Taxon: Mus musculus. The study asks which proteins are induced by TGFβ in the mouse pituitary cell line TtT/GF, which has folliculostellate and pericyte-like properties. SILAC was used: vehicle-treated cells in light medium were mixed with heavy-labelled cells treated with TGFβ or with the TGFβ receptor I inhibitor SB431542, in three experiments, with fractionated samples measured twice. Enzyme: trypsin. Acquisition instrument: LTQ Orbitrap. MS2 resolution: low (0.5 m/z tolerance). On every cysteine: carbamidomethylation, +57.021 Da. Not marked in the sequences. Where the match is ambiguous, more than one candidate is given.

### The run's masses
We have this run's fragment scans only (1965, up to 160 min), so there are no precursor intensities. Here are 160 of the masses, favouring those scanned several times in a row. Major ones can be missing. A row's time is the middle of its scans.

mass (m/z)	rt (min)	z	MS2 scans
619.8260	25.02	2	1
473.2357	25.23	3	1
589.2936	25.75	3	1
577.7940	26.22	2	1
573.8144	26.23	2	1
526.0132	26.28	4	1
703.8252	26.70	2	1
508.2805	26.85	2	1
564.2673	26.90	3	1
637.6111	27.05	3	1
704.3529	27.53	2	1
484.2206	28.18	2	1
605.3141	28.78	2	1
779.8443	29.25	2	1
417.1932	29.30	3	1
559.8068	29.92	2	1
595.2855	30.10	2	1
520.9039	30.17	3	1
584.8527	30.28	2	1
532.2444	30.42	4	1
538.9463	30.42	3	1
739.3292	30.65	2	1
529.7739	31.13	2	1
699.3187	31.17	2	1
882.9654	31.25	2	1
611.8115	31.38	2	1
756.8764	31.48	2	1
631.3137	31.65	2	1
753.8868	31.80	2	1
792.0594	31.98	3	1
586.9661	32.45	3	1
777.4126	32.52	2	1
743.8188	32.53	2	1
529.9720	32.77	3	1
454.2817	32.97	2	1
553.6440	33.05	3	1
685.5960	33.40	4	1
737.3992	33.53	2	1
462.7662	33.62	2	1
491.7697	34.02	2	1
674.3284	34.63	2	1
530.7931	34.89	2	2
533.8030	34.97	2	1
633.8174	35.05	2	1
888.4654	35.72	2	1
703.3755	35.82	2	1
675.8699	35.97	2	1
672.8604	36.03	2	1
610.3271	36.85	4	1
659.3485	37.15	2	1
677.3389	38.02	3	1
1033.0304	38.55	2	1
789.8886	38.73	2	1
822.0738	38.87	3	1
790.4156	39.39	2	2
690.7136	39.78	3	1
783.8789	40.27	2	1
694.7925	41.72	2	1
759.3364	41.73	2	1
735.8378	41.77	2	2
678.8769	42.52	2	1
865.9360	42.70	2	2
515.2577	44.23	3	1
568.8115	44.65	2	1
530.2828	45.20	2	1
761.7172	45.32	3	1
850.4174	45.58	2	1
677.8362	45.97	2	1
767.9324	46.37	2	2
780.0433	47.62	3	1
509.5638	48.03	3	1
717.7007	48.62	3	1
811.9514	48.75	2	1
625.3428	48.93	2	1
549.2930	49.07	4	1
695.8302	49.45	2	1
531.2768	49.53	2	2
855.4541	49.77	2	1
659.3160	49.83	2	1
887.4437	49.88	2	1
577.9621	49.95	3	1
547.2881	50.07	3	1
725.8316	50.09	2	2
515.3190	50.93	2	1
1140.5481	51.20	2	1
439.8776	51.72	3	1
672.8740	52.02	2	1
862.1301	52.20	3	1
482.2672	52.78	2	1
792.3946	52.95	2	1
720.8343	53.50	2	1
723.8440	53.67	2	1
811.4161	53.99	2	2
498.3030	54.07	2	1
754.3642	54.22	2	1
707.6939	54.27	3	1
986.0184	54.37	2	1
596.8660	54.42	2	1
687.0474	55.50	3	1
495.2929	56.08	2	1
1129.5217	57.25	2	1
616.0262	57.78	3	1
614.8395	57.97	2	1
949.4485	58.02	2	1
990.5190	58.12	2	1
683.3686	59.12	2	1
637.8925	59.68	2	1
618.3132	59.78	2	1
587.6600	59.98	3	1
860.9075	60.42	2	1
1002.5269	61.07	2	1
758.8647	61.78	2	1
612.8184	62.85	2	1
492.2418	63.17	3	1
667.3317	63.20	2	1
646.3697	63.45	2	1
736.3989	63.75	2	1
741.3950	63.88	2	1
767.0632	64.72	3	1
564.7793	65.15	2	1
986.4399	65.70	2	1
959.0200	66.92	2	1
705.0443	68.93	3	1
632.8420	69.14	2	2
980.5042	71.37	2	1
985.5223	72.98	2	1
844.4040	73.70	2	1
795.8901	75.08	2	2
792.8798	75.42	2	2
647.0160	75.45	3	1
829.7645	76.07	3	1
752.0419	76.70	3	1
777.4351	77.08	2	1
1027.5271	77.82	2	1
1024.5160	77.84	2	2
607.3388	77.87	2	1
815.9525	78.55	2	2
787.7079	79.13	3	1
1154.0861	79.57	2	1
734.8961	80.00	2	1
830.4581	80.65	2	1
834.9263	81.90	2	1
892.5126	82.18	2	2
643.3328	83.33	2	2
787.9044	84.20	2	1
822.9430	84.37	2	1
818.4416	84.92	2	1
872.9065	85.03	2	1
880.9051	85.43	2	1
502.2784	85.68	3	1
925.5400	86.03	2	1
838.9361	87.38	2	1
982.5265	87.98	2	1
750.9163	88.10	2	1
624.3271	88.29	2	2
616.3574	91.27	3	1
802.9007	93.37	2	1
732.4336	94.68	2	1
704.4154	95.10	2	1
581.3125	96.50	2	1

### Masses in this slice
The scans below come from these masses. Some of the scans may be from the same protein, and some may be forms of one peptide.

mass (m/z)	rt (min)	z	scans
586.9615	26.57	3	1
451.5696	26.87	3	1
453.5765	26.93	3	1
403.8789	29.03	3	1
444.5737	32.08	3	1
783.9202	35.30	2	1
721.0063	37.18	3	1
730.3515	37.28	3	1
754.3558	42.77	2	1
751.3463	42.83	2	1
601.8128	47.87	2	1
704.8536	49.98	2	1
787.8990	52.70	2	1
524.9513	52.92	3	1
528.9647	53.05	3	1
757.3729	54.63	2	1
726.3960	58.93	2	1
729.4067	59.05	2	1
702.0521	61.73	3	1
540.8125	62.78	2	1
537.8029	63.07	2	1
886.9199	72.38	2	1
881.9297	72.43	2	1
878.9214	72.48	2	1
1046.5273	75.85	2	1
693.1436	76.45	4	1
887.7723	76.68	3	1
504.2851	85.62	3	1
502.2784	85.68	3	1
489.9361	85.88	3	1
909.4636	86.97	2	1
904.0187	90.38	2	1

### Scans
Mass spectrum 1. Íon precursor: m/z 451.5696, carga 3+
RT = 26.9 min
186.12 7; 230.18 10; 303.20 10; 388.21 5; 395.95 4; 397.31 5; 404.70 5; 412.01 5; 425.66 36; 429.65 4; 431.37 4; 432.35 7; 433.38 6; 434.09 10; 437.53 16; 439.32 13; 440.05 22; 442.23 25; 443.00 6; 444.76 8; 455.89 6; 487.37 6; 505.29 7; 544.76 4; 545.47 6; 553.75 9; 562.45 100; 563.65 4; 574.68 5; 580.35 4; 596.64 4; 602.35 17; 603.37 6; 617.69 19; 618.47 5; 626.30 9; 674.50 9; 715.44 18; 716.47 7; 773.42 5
Fragment matches: b(2) (230.18); y(2) (303.20); b(7) 2+ (404.70); y(3) (432.35); y(7) 2+ (455.89); y(8) 2+ (505.29); y(4) (545.47); y(9) 2+ (562.45); b(5) (580.35); y(10)-H2O 2+ (617.69); y(10) 2+ (626.30); y(5) (674.50); y(6) (773.42)
Candidate: TQNVHVEIEQR
Probability: 99%
Protein: Myosin phosphatase Rho-interacting protein (Mprip, P97434)

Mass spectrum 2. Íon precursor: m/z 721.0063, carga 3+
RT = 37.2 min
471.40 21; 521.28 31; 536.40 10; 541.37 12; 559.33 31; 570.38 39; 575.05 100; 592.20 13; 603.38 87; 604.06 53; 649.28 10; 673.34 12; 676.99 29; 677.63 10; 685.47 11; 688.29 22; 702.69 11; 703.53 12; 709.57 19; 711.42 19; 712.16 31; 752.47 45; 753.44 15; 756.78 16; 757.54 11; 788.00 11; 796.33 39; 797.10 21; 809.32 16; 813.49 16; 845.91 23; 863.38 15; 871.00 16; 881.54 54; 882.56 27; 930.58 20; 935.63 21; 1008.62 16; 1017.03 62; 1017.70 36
Fragment matches: y(4) (471.40); b(4) (536.40); y(5) (570.38); b(5) (649.28); b(11) 2+ (673.34); y(12) 2+ (676.99); y(6) (685.47); b(13) 2+ (796.33); b(6) (809.32); y(14) 2+ (813.49); b(14) 2+ (845.91); y(15) 2+ (871.00); y(8) (930.58); y(16) 2+ (935.63); y(17) 2+ (1017.03)
Candidate: KYEDICPSTHNMDVPNIK
Probability: 99%
Protein: Eukaryotic translation initiation factor 5A-1 (Eif5a, P63242) (or a close relative)

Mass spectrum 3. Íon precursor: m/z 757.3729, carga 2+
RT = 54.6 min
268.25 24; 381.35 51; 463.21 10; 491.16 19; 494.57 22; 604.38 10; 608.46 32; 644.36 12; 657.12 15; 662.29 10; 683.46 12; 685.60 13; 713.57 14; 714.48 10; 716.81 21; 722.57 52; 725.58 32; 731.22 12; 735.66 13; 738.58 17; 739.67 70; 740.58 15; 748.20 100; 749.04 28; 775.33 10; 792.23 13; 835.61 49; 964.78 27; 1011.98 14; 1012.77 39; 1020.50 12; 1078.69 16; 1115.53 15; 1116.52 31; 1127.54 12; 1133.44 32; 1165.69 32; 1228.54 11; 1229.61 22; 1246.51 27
Fragment matches: y(2) (268.25); y(3) (381.35); y(4) (494.57); y(5) (608.46); y(11) 2+ (657.12); b(7)-NH3 (662.29); y(12) 2+ (685.60); y(6) (722.57); p-H2O 2+ (748.20); b(8)-NH3 (775.33); y(7) (835.61); y(8) (964.78); b(10) (1020.50); y(9) (1078.69); b(11)-H2O (1115.53); b(11)-NH3 (1116.52); b(11) (1133.44); y(10) (1165.69); b(12)-NH3 (1229.61)
Candidate: SGGM(ox)SNELNNIISR(+6)
Probability: 99%
Protein: ATP-citrate synthase (Acly, Q91V92)

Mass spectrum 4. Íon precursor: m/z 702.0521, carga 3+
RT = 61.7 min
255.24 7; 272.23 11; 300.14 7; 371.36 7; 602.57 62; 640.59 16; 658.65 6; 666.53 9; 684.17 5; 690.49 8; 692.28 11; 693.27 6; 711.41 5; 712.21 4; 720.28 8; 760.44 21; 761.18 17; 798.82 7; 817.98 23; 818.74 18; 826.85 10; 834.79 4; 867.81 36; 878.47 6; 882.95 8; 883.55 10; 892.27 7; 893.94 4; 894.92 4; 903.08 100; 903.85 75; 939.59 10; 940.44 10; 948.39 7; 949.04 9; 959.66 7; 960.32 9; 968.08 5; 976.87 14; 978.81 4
Fragment matches: a(2) (272.23); b(2) (300.14); b(3) (371.36); y(16) 3+ (602.57); y(6) (666.53); y(12) 2+ (692.28); b(12) 2+ (720.28); y(13) 2+ (760.44); y(14) 2+ (817.98); y(15) 2+ (867.81); y(8) (878.47); y(16) 2+ (903.08); y(17) 2+ (959.66); b(17) 2+ (976.87)
Candidate: WLAVDHENVR(+6)PDMVLLGK(+6)
Probability: 99%
Protein: Ornithine aminotransferase, mitochondrial (Oat, P29758)

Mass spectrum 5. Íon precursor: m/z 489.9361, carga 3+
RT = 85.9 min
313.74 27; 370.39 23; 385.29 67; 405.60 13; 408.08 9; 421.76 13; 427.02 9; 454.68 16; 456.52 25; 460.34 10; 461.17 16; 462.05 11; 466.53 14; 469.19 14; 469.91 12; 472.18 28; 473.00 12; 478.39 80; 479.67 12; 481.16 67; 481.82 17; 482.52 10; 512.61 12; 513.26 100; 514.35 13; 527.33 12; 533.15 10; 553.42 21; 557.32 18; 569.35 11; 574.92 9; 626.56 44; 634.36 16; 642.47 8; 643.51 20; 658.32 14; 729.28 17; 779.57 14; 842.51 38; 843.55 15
Fragment matches: y(5) 2+ (313.74); y(6) 2+ (370.39); y(3) (385.29); b(8) 2+ (421.76); y(8) 2+ (456.52); b(9) 2+ (478.39); y(4) (513.26); y(4) isotope (514.35); b(5) (557.32); y(10) 2+ (569.35); y(11) 2+ (634.36); b(6) (658.32); b(8) (842.51); b(8) isotope (843.55)
Candidate: SNEILTAIIQGM(ox)R(+6)
Probability: 99%
Protein: Importin subunit beta-1 (Kpnb1, P70168)

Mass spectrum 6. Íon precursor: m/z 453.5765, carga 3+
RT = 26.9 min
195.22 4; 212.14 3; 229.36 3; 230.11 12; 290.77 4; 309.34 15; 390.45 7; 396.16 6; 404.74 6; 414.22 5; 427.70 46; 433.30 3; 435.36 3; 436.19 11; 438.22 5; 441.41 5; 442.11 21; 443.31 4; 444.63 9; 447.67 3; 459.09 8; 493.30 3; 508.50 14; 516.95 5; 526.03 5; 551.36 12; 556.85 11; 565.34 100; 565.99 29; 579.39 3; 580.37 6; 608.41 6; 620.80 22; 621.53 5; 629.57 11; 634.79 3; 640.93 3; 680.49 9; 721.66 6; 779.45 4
Against scan 1, this peptide measures about 6.02 Da heavier. Shared peaks include scan 1's b(2), b(5) and b(7) 2+. Shifted by that mass: that scan's y(2) to 309.34, y(3) to 438.22, y(4) to 551.36, y(5) to 680.49, y(6) to 779.45.
Fragment matches: b(2)-H2O (212.14); b(2) (230.11); b(5) 2+ (290.77); y(2) (309.34); y(6) 2+ (390.45); b(7) 2+ (404.74); y(3) (438.22); y(7) 2+ (459.09); y(8) 2+ (508.50); b(9) 2+ (526.03); y(4) (551.36); y(9) 2+ (565.34); b(5) (580.37); y(10) 2+ (629.57); y(5) (680.49); y(6) (779.45)
Candidate: TQNVHVEIEQR(+6)
Probability: 99%
Protein: Myosin phosphatase Rho-interacting protein (Mprip, P97434)

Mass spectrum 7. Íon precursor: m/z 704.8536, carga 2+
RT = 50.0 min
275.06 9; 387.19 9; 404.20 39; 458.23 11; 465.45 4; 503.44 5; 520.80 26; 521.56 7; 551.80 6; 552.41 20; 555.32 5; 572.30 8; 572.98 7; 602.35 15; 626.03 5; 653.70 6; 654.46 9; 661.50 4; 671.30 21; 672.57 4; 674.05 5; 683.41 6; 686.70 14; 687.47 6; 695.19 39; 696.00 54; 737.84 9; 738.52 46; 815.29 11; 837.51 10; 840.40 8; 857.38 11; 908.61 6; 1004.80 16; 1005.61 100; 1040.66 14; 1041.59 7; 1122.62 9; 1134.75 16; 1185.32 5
Fragment matches: b(2) (275.06); b(3)-NH3 (387.19); b(3) (404.20); y(4) (465.45); y(9) 2+ (503.44); y(5) (552.41); b(5)-NH3 (555.32); b(5) (572.30); b(6) (671.30); p-H2O 2+ (696.00); y(6) (738.52); y(7) (837.51); b(7)-NH3 (840.40); b(7) (857.38); y(8) (908.61); y(9) (1005.61); y(10) (1134.75)
Candidate: CNEPAVWSQLAK(+6)
Probability: 99%
Protein: Clathrin heavy chain 1 (Cltc, Q68FD5)

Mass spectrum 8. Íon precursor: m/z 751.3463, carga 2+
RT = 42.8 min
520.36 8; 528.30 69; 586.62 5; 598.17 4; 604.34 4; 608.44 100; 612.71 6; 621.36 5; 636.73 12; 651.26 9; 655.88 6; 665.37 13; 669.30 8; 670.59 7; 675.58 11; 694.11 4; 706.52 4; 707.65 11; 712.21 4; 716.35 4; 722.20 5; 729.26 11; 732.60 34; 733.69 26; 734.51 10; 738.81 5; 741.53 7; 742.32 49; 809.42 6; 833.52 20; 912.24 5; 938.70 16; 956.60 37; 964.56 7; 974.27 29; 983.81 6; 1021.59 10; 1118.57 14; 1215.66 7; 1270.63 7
Fragment matches: b(7)-H2O (520.36); y(6) (528.30); y(13) 2+ (608.44); y(14) 2+ (636.73); b(8)-H2O (651.26); y(15) 2+ (665.37); b(8) (669.30); y(7) (675.58); y(8) (732.60); p-H2O 2+ (742.32); b(10)-H2O (809.42); y(9) (833.52); y(10) (964.56); y(11) (1021.59); y(12) (1118.57); y(13) (1215.66); b(15) (1270.63)
Candidate: GDGGPPGMTGFPGAAGR
Probability: 99%
Protein: Collagen alpha-2(I) chain (Col1a2, Q01149)

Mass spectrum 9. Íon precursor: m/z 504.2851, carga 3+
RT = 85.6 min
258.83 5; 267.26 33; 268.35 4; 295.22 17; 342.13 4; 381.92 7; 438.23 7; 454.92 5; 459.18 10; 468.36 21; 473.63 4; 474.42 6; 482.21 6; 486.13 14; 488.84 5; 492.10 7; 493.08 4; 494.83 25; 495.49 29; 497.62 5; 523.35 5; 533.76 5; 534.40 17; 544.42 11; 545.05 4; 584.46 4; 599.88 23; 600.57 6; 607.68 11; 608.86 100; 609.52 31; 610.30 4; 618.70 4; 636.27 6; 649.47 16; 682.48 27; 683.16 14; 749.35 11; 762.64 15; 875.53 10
Fragment matches: a(2) (267.26); b(2) (295.22); y(6) 2+ (381.92); y(7) 2+ (438.23); y(8) 2+ (494.83); b(4) (523.35); y(4) (534.40); y(9) 2+ (544.42); y(10)-H2O 2+ (599.88); y(10) 2+ (608.86); b(5) (636.27); y(5) (649.47); y(11) 2+ (682.48); b(6) (749.35); y(6) (762.64); y(7) (875.53)
Candidate: FFEVILIDPFHK(+6)
Probability: 99%
Protein: Large ribosomal subunit protein eL15 (Rpl15, Q9CZM2)

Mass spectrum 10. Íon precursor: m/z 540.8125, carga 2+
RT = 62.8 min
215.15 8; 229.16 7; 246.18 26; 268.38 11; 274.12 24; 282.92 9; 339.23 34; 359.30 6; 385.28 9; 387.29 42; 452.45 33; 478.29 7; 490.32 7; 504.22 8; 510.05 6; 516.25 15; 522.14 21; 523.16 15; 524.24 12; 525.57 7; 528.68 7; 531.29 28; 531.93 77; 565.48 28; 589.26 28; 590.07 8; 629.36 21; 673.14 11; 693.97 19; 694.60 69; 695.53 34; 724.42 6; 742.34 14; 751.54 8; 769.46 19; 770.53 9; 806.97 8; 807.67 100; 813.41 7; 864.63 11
Fragment matches: a(2) (246.18); y(2) (268.38); b(2) (274.12); y(3) (339.23); a(3) (359.30); b(3) (387.29); y(4) (452.45); b(4) (516.25); p-H2O 2+ (531.93); y(5) (565.48); b(5) (629.36); y(6) (694.60); y(6) isotope (695.53); b(6)-H2O (724.42); b(6) (742.34); y(7) (807.67); b(7) (813.41)
Candidate: CLIEILASR(+6)
Probability: 99%
Protein: Annexin A6 (Anxa6, P14824) (or a close relative)

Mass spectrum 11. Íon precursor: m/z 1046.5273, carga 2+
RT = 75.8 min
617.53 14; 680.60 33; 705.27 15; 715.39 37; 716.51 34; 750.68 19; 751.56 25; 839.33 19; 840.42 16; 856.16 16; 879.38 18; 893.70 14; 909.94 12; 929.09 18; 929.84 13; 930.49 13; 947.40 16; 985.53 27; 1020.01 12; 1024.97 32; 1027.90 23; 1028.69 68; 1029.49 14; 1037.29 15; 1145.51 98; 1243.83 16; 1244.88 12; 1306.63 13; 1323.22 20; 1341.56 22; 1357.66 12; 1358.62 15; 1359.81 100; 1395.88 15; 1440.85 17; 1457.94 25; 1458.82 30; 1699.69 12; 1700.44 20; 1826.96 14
Fragment matches: b(6)-NH3 (617.53); y(7) or y(13) 2+ (680.60); b(7)-H2O (715.39); y(8) (751.56); b(9)-NH3 (930.49); b(9) (947.40); y(10) (985.53); y(11) (1145.51); b(12) (1341.56); y(13) (1359.81); y(14)-H2O (1440.85); y(14) (1458.82); b(18) (1826.96)
Candidate: SFANTLVDVCAYAGSGNVLK(+6)
Probability: 99%
Protein: 26S proteasome non-ATPase regulatory subunit 2 (Psmd2, Q8VDM4)

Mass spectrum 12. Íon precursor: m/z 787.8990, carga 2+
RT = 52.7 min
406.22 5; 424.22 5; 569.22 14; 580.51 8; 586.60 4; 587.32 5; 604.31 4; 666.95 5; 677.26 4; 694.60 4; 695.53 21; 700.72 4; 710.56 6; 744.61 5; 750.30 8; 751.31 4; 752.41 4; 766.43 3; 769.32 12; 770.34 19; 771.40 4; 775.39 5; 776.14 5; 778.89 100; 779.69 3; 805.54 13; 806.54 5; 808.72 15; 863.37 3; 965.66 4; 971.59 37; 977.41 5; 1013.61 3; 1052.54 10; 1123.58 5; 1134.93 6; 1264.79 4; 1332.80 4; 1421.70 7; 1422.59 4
Fragment matches: b(5)-NH3 (424.22); y(5) (580.51); b(6)-NH3 (587.32); b(6) (604.31); y(11) 2+ (666.95); y(6) (695.53); b(7)-NH3 (750.30); b(7)-NH3 isotope (751.31); p-H2O 2+ (778.89); y(7) (808.72); b(8)-NH3 (863.37); y(8) (971.59); b(12)-NH3 (1264.79); y(11) (1332.80)
Candidate: QGGPTYYIDTNALR(+6)
Probability: 90%
Protein: Actin-like protein 6A (Actl6a, Q9Z2N8)

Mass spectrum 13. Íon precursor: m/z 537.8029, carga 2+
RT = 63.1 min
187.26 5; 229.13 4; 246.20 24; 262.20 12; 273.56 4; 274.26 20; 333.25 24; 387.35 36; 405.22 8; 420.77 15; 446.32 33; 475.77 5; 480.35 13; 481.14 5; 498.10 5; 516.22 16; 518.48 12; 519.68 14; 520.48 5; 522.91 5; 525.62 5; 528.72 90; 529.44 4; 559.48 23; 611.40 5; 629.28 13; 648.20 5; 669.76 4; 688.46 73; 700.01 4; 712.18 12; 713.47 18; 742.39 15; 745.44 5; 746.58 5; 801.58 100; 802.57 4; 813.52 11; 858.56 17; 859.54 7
Relative to scan 10, this peptide measures about 6.02 Da lighter. Shared peaks include scan 10's b(2), b(3), b(4), b(5), b(6) and b(7). Moved by the same mass: scan 10's y(2) to 262.20, y(3) to 333.25, y(4) to 446.32, y(5) to 559.48, y(6) to 688.46.
Fragment matches: a(2) (246.20); y(2) (262.20); b(2) (274.26); y(3) (333.25); b(3) (387.35); y(4) (446.32); b(4) (516.22); p-H2O 2+ (528.72); y(5) (559.48); b(5)-H2O (611.40); b(5) (629.28); y(6) (688.46); b(6) (742.39); y(7) (801.58); y(7) isotope (802.57); b(7) (813.52)
Candidate: CLIEILASR
Probability: 99%
Protein: Annexin A6 (Anxa6, P14824) (or a close relative)

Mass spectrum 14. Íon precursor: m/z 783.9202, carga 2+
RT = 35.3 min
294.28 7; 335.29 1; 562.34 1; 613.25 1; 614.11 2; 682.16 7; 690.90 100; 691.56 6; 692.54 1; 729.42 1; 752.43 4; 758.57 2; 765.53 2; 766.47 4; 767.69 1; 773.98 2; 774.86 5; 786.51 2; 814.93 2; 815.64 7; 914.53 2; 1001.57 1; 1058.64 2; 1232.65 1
Fragment matches: y(3) (335.29); y(6) (562.34); y(14) 2+ (614.11); y(16)-H2O 2+ (682.16); y(16) 2+ (690.90); b(9) (752.43); y(8) (758.57); p-H2O 2+ (774.86); y(9) (815.64); y(12) (1058.64); b(15) (1232.65)
Candidate: GEPGPAGSVGPVGAVGPR(+6)
Probability: 99%
Protein: Collagen alpha-2(I) chain (Col1a2, Q01149)

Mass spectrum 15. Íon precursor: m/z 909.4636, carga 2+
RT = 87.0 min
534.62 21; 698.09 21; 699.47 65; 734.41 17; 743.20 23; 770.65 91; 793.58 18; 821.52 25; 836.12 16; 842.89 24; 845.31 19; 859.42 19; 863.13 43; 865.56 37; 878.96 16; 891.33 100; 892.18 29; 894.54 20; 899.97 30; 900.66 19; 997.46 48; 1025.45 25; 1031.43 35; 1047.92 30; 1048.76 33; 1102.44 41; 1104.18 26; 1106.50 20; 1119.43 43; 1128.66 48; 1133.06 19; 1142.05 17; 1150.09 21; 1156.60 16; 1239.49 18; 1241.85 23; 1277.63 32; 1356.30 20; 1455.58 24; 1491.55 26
Fragment matches: y(7) (699.47); y(14) 2+ (743.20); y(8) (770.65); b(6) (821.52); y(15) 2+ (836.12); p-H2O 2+ (900.66); y(10) (997.46); b(8) (1048.76); b(9) (1119.43); y(11) (1128.66); y(12) (1241.85); b(11) (1277.63); b(13) (1491.55)
Candidate: FWQDLMNIAGTTLSSK(+6)
Probability: 99%
Protein: T-complex protein 1 subunit beta (Cct2, P80314)

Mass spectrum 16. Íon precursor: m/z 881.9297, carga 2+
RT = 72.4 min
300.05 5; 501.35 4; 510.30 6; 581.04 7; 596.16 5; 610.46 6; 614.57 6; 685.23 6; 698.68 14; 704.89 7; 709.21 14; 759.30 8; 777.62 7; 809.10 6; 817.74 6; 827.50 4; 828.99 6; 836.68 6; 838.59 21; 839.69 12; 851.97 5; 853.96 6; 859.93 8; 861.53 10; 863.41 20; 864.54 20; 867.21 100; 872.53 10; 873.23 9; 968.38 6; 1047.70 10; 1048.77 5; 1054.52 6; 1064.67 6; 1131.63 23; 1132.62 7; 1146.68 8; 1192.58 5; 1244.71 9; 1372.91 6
Fragment matches: b(6)-H2O (501.35); y(4) (510.30); y(6) (709.21); p-H2O 2+ (873.23); y(9) (968.38); b(11) (1054.52); y(10) (1131.63); y(10) isotope (1132.62); y(11) (1244.71); y(13) (1372.91)
Candidate: TTGMGAIYGMAQATIDR(+6)
Probability: 99%
Protein: Sphingosine-1-phosphate lyase 1 (Sgpl1, Q8R0X7)

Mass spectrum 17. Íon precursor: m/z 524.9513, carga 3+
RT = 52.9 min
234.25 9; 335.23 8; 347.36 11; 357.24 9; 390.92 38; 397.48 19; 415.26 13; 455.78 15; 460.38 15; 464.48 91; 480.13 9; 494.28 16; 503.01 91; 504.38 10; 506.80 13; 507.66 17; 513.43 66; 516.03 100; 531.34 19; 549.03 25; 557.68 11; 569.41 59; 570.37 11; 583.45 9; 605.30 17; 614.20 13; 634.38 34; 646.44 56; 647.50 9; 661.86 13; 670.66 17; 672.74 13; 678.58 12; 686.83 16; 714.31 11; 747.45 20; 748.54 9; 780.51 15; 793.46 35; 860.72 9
Fragment matches: y(2) (234.25); y(3) (347.36); b(3) (357.24); b(7) 2+ (390.92); y(7) 2+ (397.48); y(4) (460.38); b(8) 2+ (464.48); y(9) 2+ (503.01); y(5) (531.34); b(5) (569.41); b(5) isotope (570.37); b(11) 2+ (614.20); y(6) (646.44); y(6) isotope (647.50); b(12) 2+ (670.66); y(12) 2+ (686.83); b(7) (780.51); y(7) (793.46)
Candidate: SLRPDPNFDALISK
Probability: 99%
Protein: E3 ubiquitin-protein ligase RING1 (Ring1, O35730) (or a close relative)

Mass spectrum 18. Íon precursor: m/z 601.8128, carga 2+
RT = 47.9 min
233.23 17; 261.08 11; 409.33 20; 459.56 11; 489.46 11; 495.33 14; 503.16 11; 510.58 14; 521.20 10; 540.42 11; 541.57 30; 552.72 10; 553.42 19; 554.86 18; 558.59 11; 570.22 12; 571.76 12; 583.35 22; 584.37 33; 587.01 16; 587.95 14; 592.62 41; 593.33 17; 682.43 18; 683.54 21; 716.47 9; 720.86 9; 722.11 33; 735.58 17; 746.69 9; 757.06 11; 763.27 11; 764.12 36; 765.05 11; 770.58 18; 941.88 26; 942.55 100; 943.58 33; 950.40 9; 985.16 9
Fragment matches: a(2) (233.23); y(5) (541.57); p-H2O 2+ (592.62); y(7) (683.54); y(8) (770.58); y(10) (942.55); y(10) isotope (943.58)
Candidate: FLGDSAAGM(ox)AIK(+6)
Probability: 45%
Protein: Hypoxia up-regulated protein 1 (Hyou1, Q9JKR6), if the peptide is right

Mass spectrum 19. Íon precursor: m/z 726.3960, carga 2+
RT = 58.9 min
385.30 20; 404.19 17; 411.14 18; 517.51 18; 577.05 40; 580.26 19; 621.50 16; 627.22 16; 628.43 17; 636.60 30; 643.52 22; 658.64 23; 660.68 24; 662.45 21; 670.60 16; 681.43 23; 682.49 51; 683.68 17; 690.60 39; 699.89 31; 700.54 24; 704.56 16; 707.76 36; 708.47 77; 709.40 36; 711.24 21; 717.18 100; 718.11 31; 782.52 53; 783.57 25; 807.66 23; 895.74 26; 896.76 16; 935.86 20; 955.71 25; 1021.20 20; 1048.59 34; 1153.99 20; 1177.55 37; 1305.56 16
Fragment matches: y(3) (404.19); y(4) (517.51); y(10) 2+ (577.05); y(5)-NH3 (628.43); b(7) (670.60); p-H2O 2+ (717.18); y(6) (782.52); y(6) isotope (783.57); b(8) (807.66); y(7) (895.74); y(7) isotope (896.76); b(9) (935.86); b(10) (1048.59)
Candidate: GELSGLLHQLQEK
Probability: 99%
Protein: Kinectin (Ktn1, Q61595)

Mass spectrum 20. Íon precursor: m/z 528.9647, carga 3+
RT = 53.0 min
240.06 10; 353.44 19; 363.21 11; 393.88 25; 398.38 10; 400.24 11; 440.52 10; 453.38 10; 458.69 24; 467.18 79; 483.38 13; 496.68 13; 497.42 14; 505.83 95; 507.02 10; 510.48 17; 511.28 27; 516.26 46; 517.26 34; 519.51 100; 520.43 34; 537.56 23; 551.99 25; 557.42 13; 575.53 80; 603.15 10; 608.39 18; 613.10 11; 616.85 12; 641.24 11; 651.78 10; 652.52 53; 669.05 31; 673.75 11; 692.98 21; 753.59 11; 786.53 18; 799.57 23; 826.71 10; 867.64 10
Fragment matches: y(3) (353.44); b(7) 2+ (393.88); y(7) 2+ (400.24); b(8) 2+ (467.18); y(9) 2+ (505.83); y(5)-H2O (519.51); y(5)-H2O isotope (520.43); y(5) (537.56); b(5)-H2O (557.42); b(5) (575.53); b(11) 2+ (616.85); y(6) (652.52); b(12) 2+ (673.75); y(12) 2+ (692.98); b(7) (786.53); y(7) (799.57)
Candidate: SLR(+6)PDPNFDALISK(+6)
Probability: 99%
Protein: E3 ubiquitin-protein ligase RING1 (Ring1, O35730) (or a close relative)

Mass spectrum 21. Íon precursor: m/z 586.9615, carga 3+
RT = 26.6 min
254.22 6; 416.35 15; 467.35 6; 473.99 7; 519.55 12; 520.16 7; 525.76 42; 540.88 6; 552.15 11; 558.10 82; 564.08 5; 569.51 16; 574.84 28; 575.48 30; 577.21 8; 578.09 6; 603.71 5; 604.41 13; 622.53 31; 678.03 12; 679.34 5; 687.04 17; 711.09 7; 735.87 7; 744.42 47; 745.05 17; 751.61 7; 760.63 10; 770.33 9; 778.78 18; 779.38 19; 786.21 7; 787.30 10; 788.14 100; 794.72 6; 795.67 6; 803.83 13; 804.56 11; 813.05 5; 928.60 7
Fragment matches: b(3)-H2O (254.22); y(7) 2+ (416.35); y(4) (467.35); y(8) 2+ (473.99); y(13) 3+ (525.76); y(9) 2+ (540.88); y(14) 3+ (558.10); b(10)-H2O 2+ (569.51); y(5) (604.41); y(10) 2+ (622.53); y(11)-H2O 2+ (678.03); b(6) (679.34); y(11) 2+ (687.04); b(12) 2+ (711.09); y(12) 2+ (744.42); b(13) 2+ (760.63); y(13) 2+ (788.14); b(14) 2+ (803.83)
Candidate: SPSDEYK(+6)DNLHQVSK(+6)
Probability: 99%
Protein: mRNA turnover protein 4 homolog (Mrto4, Q9D0I8)

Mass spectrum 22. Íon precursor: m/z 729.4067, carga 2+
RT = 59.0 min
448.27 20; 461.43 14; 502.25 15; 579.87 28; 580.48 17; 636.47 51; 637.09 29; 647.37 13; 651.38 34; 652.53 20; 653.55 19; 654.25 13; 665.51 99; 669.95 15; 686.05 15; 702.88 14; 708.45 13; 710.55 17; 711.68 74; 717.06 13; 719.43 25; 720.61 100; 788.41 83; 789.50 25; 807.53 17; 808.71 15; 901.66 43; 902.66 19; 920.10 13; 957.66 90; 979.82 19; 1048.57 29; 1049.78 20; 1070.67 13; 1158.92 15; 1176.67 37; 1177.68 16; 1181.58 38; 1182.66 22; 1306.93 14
Against scan 19, this peptide measures about 6.02 Da heavier. Recurring here: scan 19's b(8) and b(10). Moved by the same mass: that scan's y(6) to 788.41, y(7) to 901.66.
Fragment matches: y(10) 2+ or b(11)-H2O 2+ (579.87); y(11) 2+ (636.47); y(5) (651.38); p-H2O 2+ (720.61); y(6) (788.41); y(6) isotope (789.50); b(8) (807.53); y(7) (901.66); y(7) isotope (902.66); b(10) (1048.57); b(11) (1176.67); b(11) isotope (1177.68)
Candidate: GELSGLLHQLQEK(+6)
Probability: 99%
Protein: Kinectin (Ktn1, Q61595)

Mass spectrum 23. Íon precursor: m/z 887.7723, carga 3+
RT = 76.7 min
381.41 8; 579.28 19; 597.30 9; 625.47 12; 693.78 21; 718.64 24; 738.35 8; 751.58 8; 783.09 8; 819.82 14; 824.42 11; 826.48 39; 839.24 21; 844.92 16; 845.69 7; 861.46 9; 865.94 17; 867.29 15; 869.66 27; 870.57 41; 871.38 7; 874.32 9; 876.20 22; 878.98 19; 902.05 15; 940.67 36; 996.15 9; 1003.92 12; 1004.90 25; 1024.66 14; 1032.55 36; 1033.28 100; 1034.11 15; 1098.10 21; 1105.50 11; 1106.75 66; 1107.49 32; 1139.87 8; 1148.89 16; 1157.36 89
Fragment matches: b(6)-H2O (579.28); b(6) (597.30); y(13) 2+ (718.64); y(7) (751.58); y(14) 2+ (783.09); y(15) 2+ (826.48); y(17) 2+ (940.67); y(18) 2+ (1004.90); y(19) 2+ (1033.28); y(20) 2+ (1106.75); b(22)-NH3 2+ (1139.87); y(21) 2+ (1157.36)
Candidate: GAGYTFGQDISETFNHANGLTLVSR(+6)
Probability: 90%
Protein: Serine/threonine-protein phosphatase 2A catalytic subunit alpha isoform (Ppp2ca, P63330) (or a close relative)

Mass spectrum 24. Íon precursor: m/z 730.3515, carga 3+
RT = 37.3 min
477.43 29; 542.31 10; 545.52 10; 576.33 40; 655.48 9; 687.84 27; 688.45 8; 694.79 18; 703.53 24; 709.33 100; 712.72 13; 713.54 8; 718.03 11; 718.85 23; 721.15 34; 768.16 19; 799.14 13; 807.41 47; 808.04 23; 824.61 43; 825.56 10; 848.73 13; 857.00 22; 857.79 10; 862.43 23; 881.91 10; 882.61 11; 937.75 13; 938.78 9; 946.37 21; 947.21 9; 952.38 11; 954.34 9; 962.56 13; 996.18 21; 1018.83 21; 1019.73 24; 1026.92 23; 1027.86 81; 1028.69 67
Fragment matches: y(4) (477.43); b(4) (542.31); y(9) 2+ (545.52); y(5) (576.33); b(5) (655.48); y(12) 2+ (687.84); y(13) 2+ (768.16); b(13) 2+ (807.41); y(14) 2+ (824.61); b(14) 2+ (857.00); y(15) 2+ (881.91); y(16) 2+ (946.37); y(8) (952.38); b(16) 2+ (962.56); y(17) 2+ (1027.86)
Candidate: K(+6)YEDICPSTHNM(ox)DVPNIK(+6)
Probability: 99%
Protein: Eukaryotic translation initiation factor 5A-1 (Eif5a, P63242) (or a close relative)

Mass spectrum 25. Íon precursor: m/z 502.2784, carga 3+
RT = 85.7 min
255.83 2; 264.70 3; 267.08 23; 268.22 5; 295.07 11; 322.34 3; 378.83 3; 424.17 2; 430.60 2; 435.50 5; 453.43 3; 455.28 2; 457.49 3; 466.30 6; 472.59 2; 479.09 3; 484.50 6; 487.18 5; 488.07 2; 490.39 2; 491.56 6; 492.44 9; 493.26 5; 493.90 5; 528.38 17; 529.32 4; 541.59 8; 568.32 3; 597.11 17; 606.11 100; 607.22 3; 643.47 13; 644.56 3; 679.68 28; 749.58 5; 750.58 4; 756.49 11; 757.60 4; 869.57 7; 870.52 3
Compared with scan 9, this peptide measures about 6.02 Da lighter. The peaks in common include scan 9's b(6). Moved by the same mass, divided by the ion's charge: scan 9's y(4) to 528.38, y(5) to 643.47, y(6) to 756.49, y(6) 2+ to 378.83, y(7) to 869.57.
Fragment matches: y(4) 2+ (264.70); a(2) or y(2)-NH3 (267.08); y(6) 2+ (378.83); b(3) (424.17); y(7) 2+ (435.50); y(4) (528.38); y(4) isotope (529.32); y(9) 2+ (541.59); y(10)-H2O 2+ (597.11); y(10) 2+ (606.11); y(5) (643.47); y(5) isotope (644.56); y(11) 2+ (679.68); b(6) (749.58); y(6) (756.49); y(6) isotope (757.60); y(7) (869.57); y(7) isotope (870.52)
Candidate: FFEVILIDPFHK
Probability: 99%
Protein: Large ribosomal subunit protein eL15 (Rpl15, Q9CZM2)

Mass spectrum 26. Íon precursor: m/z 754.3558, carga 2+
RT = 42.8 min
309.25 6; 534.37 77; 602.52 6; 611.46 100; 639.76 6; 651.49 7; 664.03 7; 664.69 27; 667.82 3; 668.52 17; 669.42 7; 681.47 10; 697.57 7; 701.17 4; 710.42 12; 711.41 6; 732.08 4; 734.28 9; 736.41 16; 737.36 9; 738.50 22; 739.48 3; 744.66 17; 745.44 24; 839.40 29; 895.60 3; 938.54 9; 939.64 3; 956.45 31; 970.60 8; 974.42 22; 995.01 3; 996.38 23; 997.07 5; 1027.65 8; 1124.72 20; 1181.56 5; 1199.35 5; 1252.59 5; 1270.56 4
Relative to scan 8, the neutral mass is about 6.02 Da heavier. Recurring here: scan 8's b(15). Shifted by that mass: that scan's y(6) to 534.37, y(7) to 681.47, y(8) to 738.50, y(9) to 839.40, y(10) to 970.60.
Fragment matches: y(3) (309.25); y(6) (534.37); y(13)-H2O 2+ (602.52); y(13) 2+ (611.46); b(8)-H2O (651.49); y(15) 2+ (668.52); y(7) (681.47); y(8) (738.50); y(8) isotope (739.48); p-H2O 2+ (745.44); y(9) (839.40); b(11)-H2O (956.45); y(10) (970.60); b(11) (974.42); y(11) (1027.65); y(12) (1124.72); b(14)-H2O (1181.56); b(15)-H2O (1252.59); b(15) (1270.56)
Candidate: GDGGPPGMTGFPGAAGR(+6)
Probability: 99%
Protein: Collagen alpha-2(I) chain (Col1a2, Q01149)

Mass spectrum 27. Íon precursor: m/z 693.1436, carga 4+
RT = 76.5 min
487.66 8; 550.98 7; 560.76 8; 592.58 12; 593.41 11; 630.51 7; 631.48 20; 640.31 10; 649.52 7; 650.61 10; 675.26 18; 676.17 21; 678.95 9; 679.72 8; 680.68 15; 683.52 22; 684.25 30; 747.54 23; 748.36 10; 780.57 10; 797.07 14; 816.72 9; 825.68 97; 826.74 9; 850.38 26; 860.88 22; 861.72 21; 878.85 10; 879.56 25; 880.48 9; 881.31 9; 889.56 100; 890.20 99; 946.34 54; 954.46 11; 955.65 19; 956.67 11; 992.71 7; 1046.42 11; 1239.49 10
Fragment matches: y(16) 3+ (550.98); b(11) 2+ (560.76); y(14) 2+ (747.54); b(7) (780.57); y(15) 2+ (797.07); y(16) 2+ (825.68); y(25) 3+ (850.38); y(17) 2+ (860.88); b(17) 2+ (878.85); y(18) 2+ (889.56); y(19) 2+ (946.34); b(9) (992.71); y(21) 2+ (1046.42)
Candidate: SK(+6)DDQVTVIGAGVTLHEALAAAESLK(+6)K(+6)
Probability: 90%
Protein: Transketolase (Tkt, P40142)

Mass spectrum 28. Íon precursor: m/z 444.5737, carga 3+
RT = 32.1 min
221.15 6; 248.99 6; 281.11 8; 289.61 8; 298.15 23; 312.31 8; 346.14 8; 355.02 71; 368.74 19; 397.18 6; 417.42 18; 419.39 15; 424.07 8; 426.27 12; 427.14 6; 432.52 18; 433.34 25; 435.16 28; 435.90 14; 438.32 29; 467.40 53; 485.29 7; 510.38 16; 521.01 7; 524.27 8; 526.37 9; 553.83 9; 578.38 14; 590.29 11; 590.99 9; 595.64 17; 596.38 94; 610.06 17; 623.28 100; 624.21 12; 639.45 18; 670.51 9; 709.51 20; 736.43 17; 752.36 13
Fragment matches: y(2) (281.11); b(6) 2+ (312.31); y(5) 2+ (355.02); b(7) 2+ (368.74); b(8) 2+ (433.34); y(3) (467.40); b(5) (524.27); b(9) 2+ (526.37); y(4)-H2O (578.38); b(10) 2+ (590.29); y(4) (596.38); y(10) 2+ (610.06); b(6) (623.28); b(6) isotope (624.21); y(5) (709.51); b(7) (736.43)
Candidate: ISHGEVLEWQK(+6)
Probability: 99%
Protein: Serrate RNA effector molecule homolog (Srrt, Q99MR6)

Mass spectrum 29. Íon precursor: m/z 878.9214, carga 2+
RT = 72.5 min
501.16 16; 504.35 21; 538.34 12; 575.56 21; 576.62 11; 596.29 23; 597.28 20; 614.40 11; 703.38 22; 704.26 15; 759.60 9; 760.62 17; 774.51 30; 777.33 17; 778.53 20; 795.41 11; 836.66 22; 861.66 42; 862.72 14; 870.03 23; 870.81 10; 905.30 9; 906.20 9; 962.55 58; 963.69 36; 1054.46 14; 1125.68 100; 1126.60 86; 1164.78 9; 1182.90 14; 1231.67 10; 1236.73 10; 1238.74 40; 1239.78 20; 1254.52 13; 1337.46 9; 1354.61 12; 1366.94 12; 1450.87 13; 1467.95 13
Against scan 16, this peptide measures about 6.02 Da lighter. Recurring here: scan 16's b(11). Moved by the same mass: that scan's y(4) to 504.35, y(6) to 703.38, y(9) to 962.55, y(10) to 1125.68, y(11) to 1238.74.
Fragment matches: b(6)-H2O (501.16); y(4) (504.35); y(5) (575.56); b(7)-H2O (614.40); y(6) (703.38); y(7) (774.51); b(8)-H2O (777.33); b(8) (795.41); p-H2O 2+ (870.03); y(8) (905.30); y(9) (962.55); y(9) isotope (963.69); b(11) (1054.46); y(10) (1125.68); y(10) isotope (1126.60); b(13)-NH3 (1236.73); y(11) (1238.74); y(11) isotope (1239.78); b(14) (1354.61); y(13) (1366.94); b(15)-NH3 (1450.87); b(15) (1467.95)
Candidate: TTGMGAIYGMAQATIDR
Probability: 99%
Protein: Sphingosine-1-phosphate lyase 1 (Sgpl1, Q8R0X7)

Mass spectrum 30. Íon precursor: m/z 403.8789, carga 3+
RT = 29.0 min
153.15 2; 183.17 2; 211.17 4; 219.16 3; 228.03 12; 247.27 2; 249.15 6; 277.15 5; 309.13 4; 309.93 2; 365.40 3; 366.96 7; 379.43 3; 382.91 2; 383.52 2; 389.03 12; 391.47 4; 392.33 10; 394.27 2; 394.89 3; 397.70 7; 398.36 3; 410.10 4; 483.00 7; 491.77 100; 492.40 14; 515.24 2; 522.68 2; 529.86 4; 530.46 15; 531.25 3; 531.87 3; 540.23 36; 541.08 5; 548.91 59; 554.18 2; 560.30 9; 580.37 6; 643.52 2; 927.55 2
Fragment matches: y(1) (153.15); b(2)-NH3 (211.17); b(2) (228.03); y(3) (365.40); y(6) 2+ (366.96); b(3) (391.47); y(8) 2+ (491.77); y(9)-H2O 2+ or y(9)-NH3 2+ (540.23); y(9) 2+ (548.91)
Candidate: LNYSDHDVIK(+6)
Probability: 99%
Protein: AP-2 complex subunit mu (Ap2m1, P84091)

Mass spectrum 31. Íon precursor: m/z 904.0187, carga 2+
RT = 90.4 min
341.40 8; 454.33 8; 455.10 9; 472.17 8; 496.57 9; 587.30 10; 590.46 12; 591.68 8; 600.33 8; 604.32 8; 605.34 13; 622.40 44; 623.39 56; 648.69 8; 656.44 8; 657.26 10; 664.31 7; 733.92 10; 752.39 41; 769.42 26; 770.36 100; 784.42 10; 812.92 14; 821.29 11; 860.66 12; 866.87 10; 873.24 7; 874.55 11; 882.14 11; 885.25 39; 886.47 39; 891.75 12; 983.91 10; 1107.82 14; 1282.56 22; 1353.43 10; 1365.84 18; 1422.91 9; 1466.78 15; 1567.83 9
Fragment matches: y(3) (341.40); y(4) (454.33); a(5) (472.17); b(6) (587.30); y(7) (752.39); y(16) 2+ (860.66); y(10) (1107.82); b(12) (1282.56); y(13) (1422.91); b(14) (1466.78); b(15) (1567.83)
Candidate: SALLDSIQNLQVALTSK(+6)
Probability: 99%
Protein: Collagen alpha-3(VI) chain (Col6a3, E9PWQ3)

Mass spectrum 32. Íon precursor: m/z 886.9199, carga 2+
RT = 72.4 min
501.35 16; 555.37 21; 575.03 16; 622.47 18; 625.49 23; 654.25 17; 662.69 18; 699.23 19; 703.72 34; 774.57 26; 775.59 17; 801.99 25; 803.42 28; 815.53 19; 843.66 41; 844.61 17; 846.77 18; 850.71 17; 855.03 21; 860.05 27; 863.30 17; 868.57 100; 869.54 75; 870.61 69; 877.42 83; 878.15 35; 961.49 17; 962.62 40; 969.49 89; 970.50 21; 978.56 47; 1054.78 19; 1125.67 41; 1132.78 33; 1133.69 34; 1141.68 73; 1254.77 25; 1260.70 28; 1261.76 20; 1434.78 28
Against scan 29, this peptide measures about 16.00 Da heavier. Shared peaks include scan 29's y(7). Moved by the same mass: that scan's y(9) to 978.56, y(10) to 1141.68, y(11) to 1254.77.
Fragment matches: b(6)-H2O (501.35); y(7) (774.57); y(7) isotope (775.59); p-H2O 2+ (877.42); y(9)-NH3 (961.49); y(9) (978.56); y(10) (1141.68); y(11) (1254.77)
Candidate: TTGMGAIYGM(ox)AQATIDR
Probability: 90%
Protein: Sphingosine-1-phosphate lyase 1 (Sgpl1, Q8R0X7)

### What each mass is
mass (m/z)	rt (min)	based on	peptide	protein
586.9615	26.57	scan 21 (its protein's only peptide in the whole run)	SPSDEYK(+6)DNLHQVSK(+6)	Mrto4 (rests on one peptide)
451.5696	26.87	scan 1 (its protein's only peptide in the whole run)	TQNVHVEIEQR	Mprip (rests on one peptide)
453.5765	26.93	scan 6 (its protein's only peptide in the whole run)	TQNVHVEIEQR(+6)	Mprip (rests on one peptide)
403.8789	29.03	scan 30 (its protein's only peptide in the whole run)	LNYSDHDVIK(+6)	Ap2m1 (rests on one peptide)
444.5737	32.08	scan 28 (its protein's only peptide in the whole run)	ISHGEVLEWQK(+6)	Srrt (rests on one peptide)
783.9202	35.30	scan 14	GEPGPAGSVGPVGAVGPR(+6)	Col1a2
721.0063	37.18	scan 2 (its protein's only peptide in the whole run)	KYEDICPSTHNMDVPNIK	Eif5a (or a close relative) (rests on one peptide)
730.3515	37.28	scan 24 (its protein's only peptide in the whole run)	K(+6)YEDICPSTHNM(ox)DVPNIK(+6)	Eif5a (or a close relative) (rests on one peptide)
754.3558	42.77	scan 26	GDGGPPGMTGFPGAAGR(+6)	Col1a2
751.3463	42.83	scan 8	GDGGPPGMTGFPGAAGR	Col1a2
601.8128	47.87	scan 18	FLGDSAAGM(ox)AIK(+6) (only a guess)	Hyou1, if the peptide is right
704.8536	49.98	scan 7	CNEPAVWSQLAK(+6)	Cltc
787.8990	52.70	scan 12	QGGPTYYIDTNALR(+6)	Actl6a
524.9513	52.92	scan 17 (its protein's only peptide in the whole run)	SLRPDPNFDALISK	Ring1 (or a close relative) (rests on one peptide)
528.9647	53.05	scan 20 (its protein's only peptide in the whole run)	SLR(+6)PDPNFDALISK(+6)	Ring1 (or a close relative) (rests on one peptide)
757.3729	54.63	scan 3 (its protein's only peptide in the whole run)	SGGM(ox)SNELNNIISR(+6)	Acly (rests on one peptide)
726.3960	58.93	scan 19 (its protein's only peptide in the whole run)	GELSGLLHQLQEK	Ktn1 (rests on one peptide)
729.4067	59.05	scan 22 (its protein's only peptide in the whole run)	GELSGLLHQLQEK(+6)	Ktn1 (rests on one peptide)
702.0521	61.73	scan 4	WLAVDHENVR(+6)PDMVLLGK(+6)	Oat
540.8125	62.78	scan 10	CLIEILASR(+6)	Anxa6 (or a close relative)
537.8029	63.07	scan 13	CLIEILASR	Anxa6 (or a close relative)
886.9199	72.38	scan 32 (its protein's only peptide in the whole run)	TTGMGAIYGM(ox)AQATIDR	Sgpl1 (rests on one peptide)
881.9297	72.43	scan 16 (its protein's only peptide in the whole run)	TTGMGAIYGMAQATIDR(+6)	Sgpl1 (rests on one peptide)
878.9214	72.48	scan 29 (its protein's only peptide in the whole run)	TTGMGAIYGMAQATIDR	Sgpl1 (rests on one peptide)
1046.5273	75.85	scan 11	SFANTLVDVCAYAGSGNVLK(+6)	Psmd2
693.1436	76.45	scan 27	SK(+6)DDQVTVIGAGVTLHEALAAAESLK(+6)K(+6)	Tkt
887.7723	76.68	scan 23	GAGYTFGQDISETFNHANGLTLVSR(+6)	Ppp2ca (or a close relative)
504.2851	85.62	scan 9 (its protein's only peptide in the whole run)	FFEVILIDPFHK(+6)	Rpl15 (rests on one peptide)
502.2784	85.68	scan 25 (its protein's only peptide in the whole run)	FFEVILIDPFHK	Rpl15 (rests on one peptide)
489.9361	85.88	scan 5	SNEILTAIIQGM(ox)R(+6)	Kpnb1
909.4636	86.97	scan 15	FWQDLMNIAGTTLSSK(+6)	Cct2
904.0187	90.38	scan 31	SALLDSIQNLQVALTSK(+6)	Col6a3

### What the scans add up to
- Scans 8, 14 and 26: 2 peptides of Collagen alpha-2(I) chain (Col1a2, Q01149). These scans cover residues 784-800 and 985-1002 of its 1372 residues.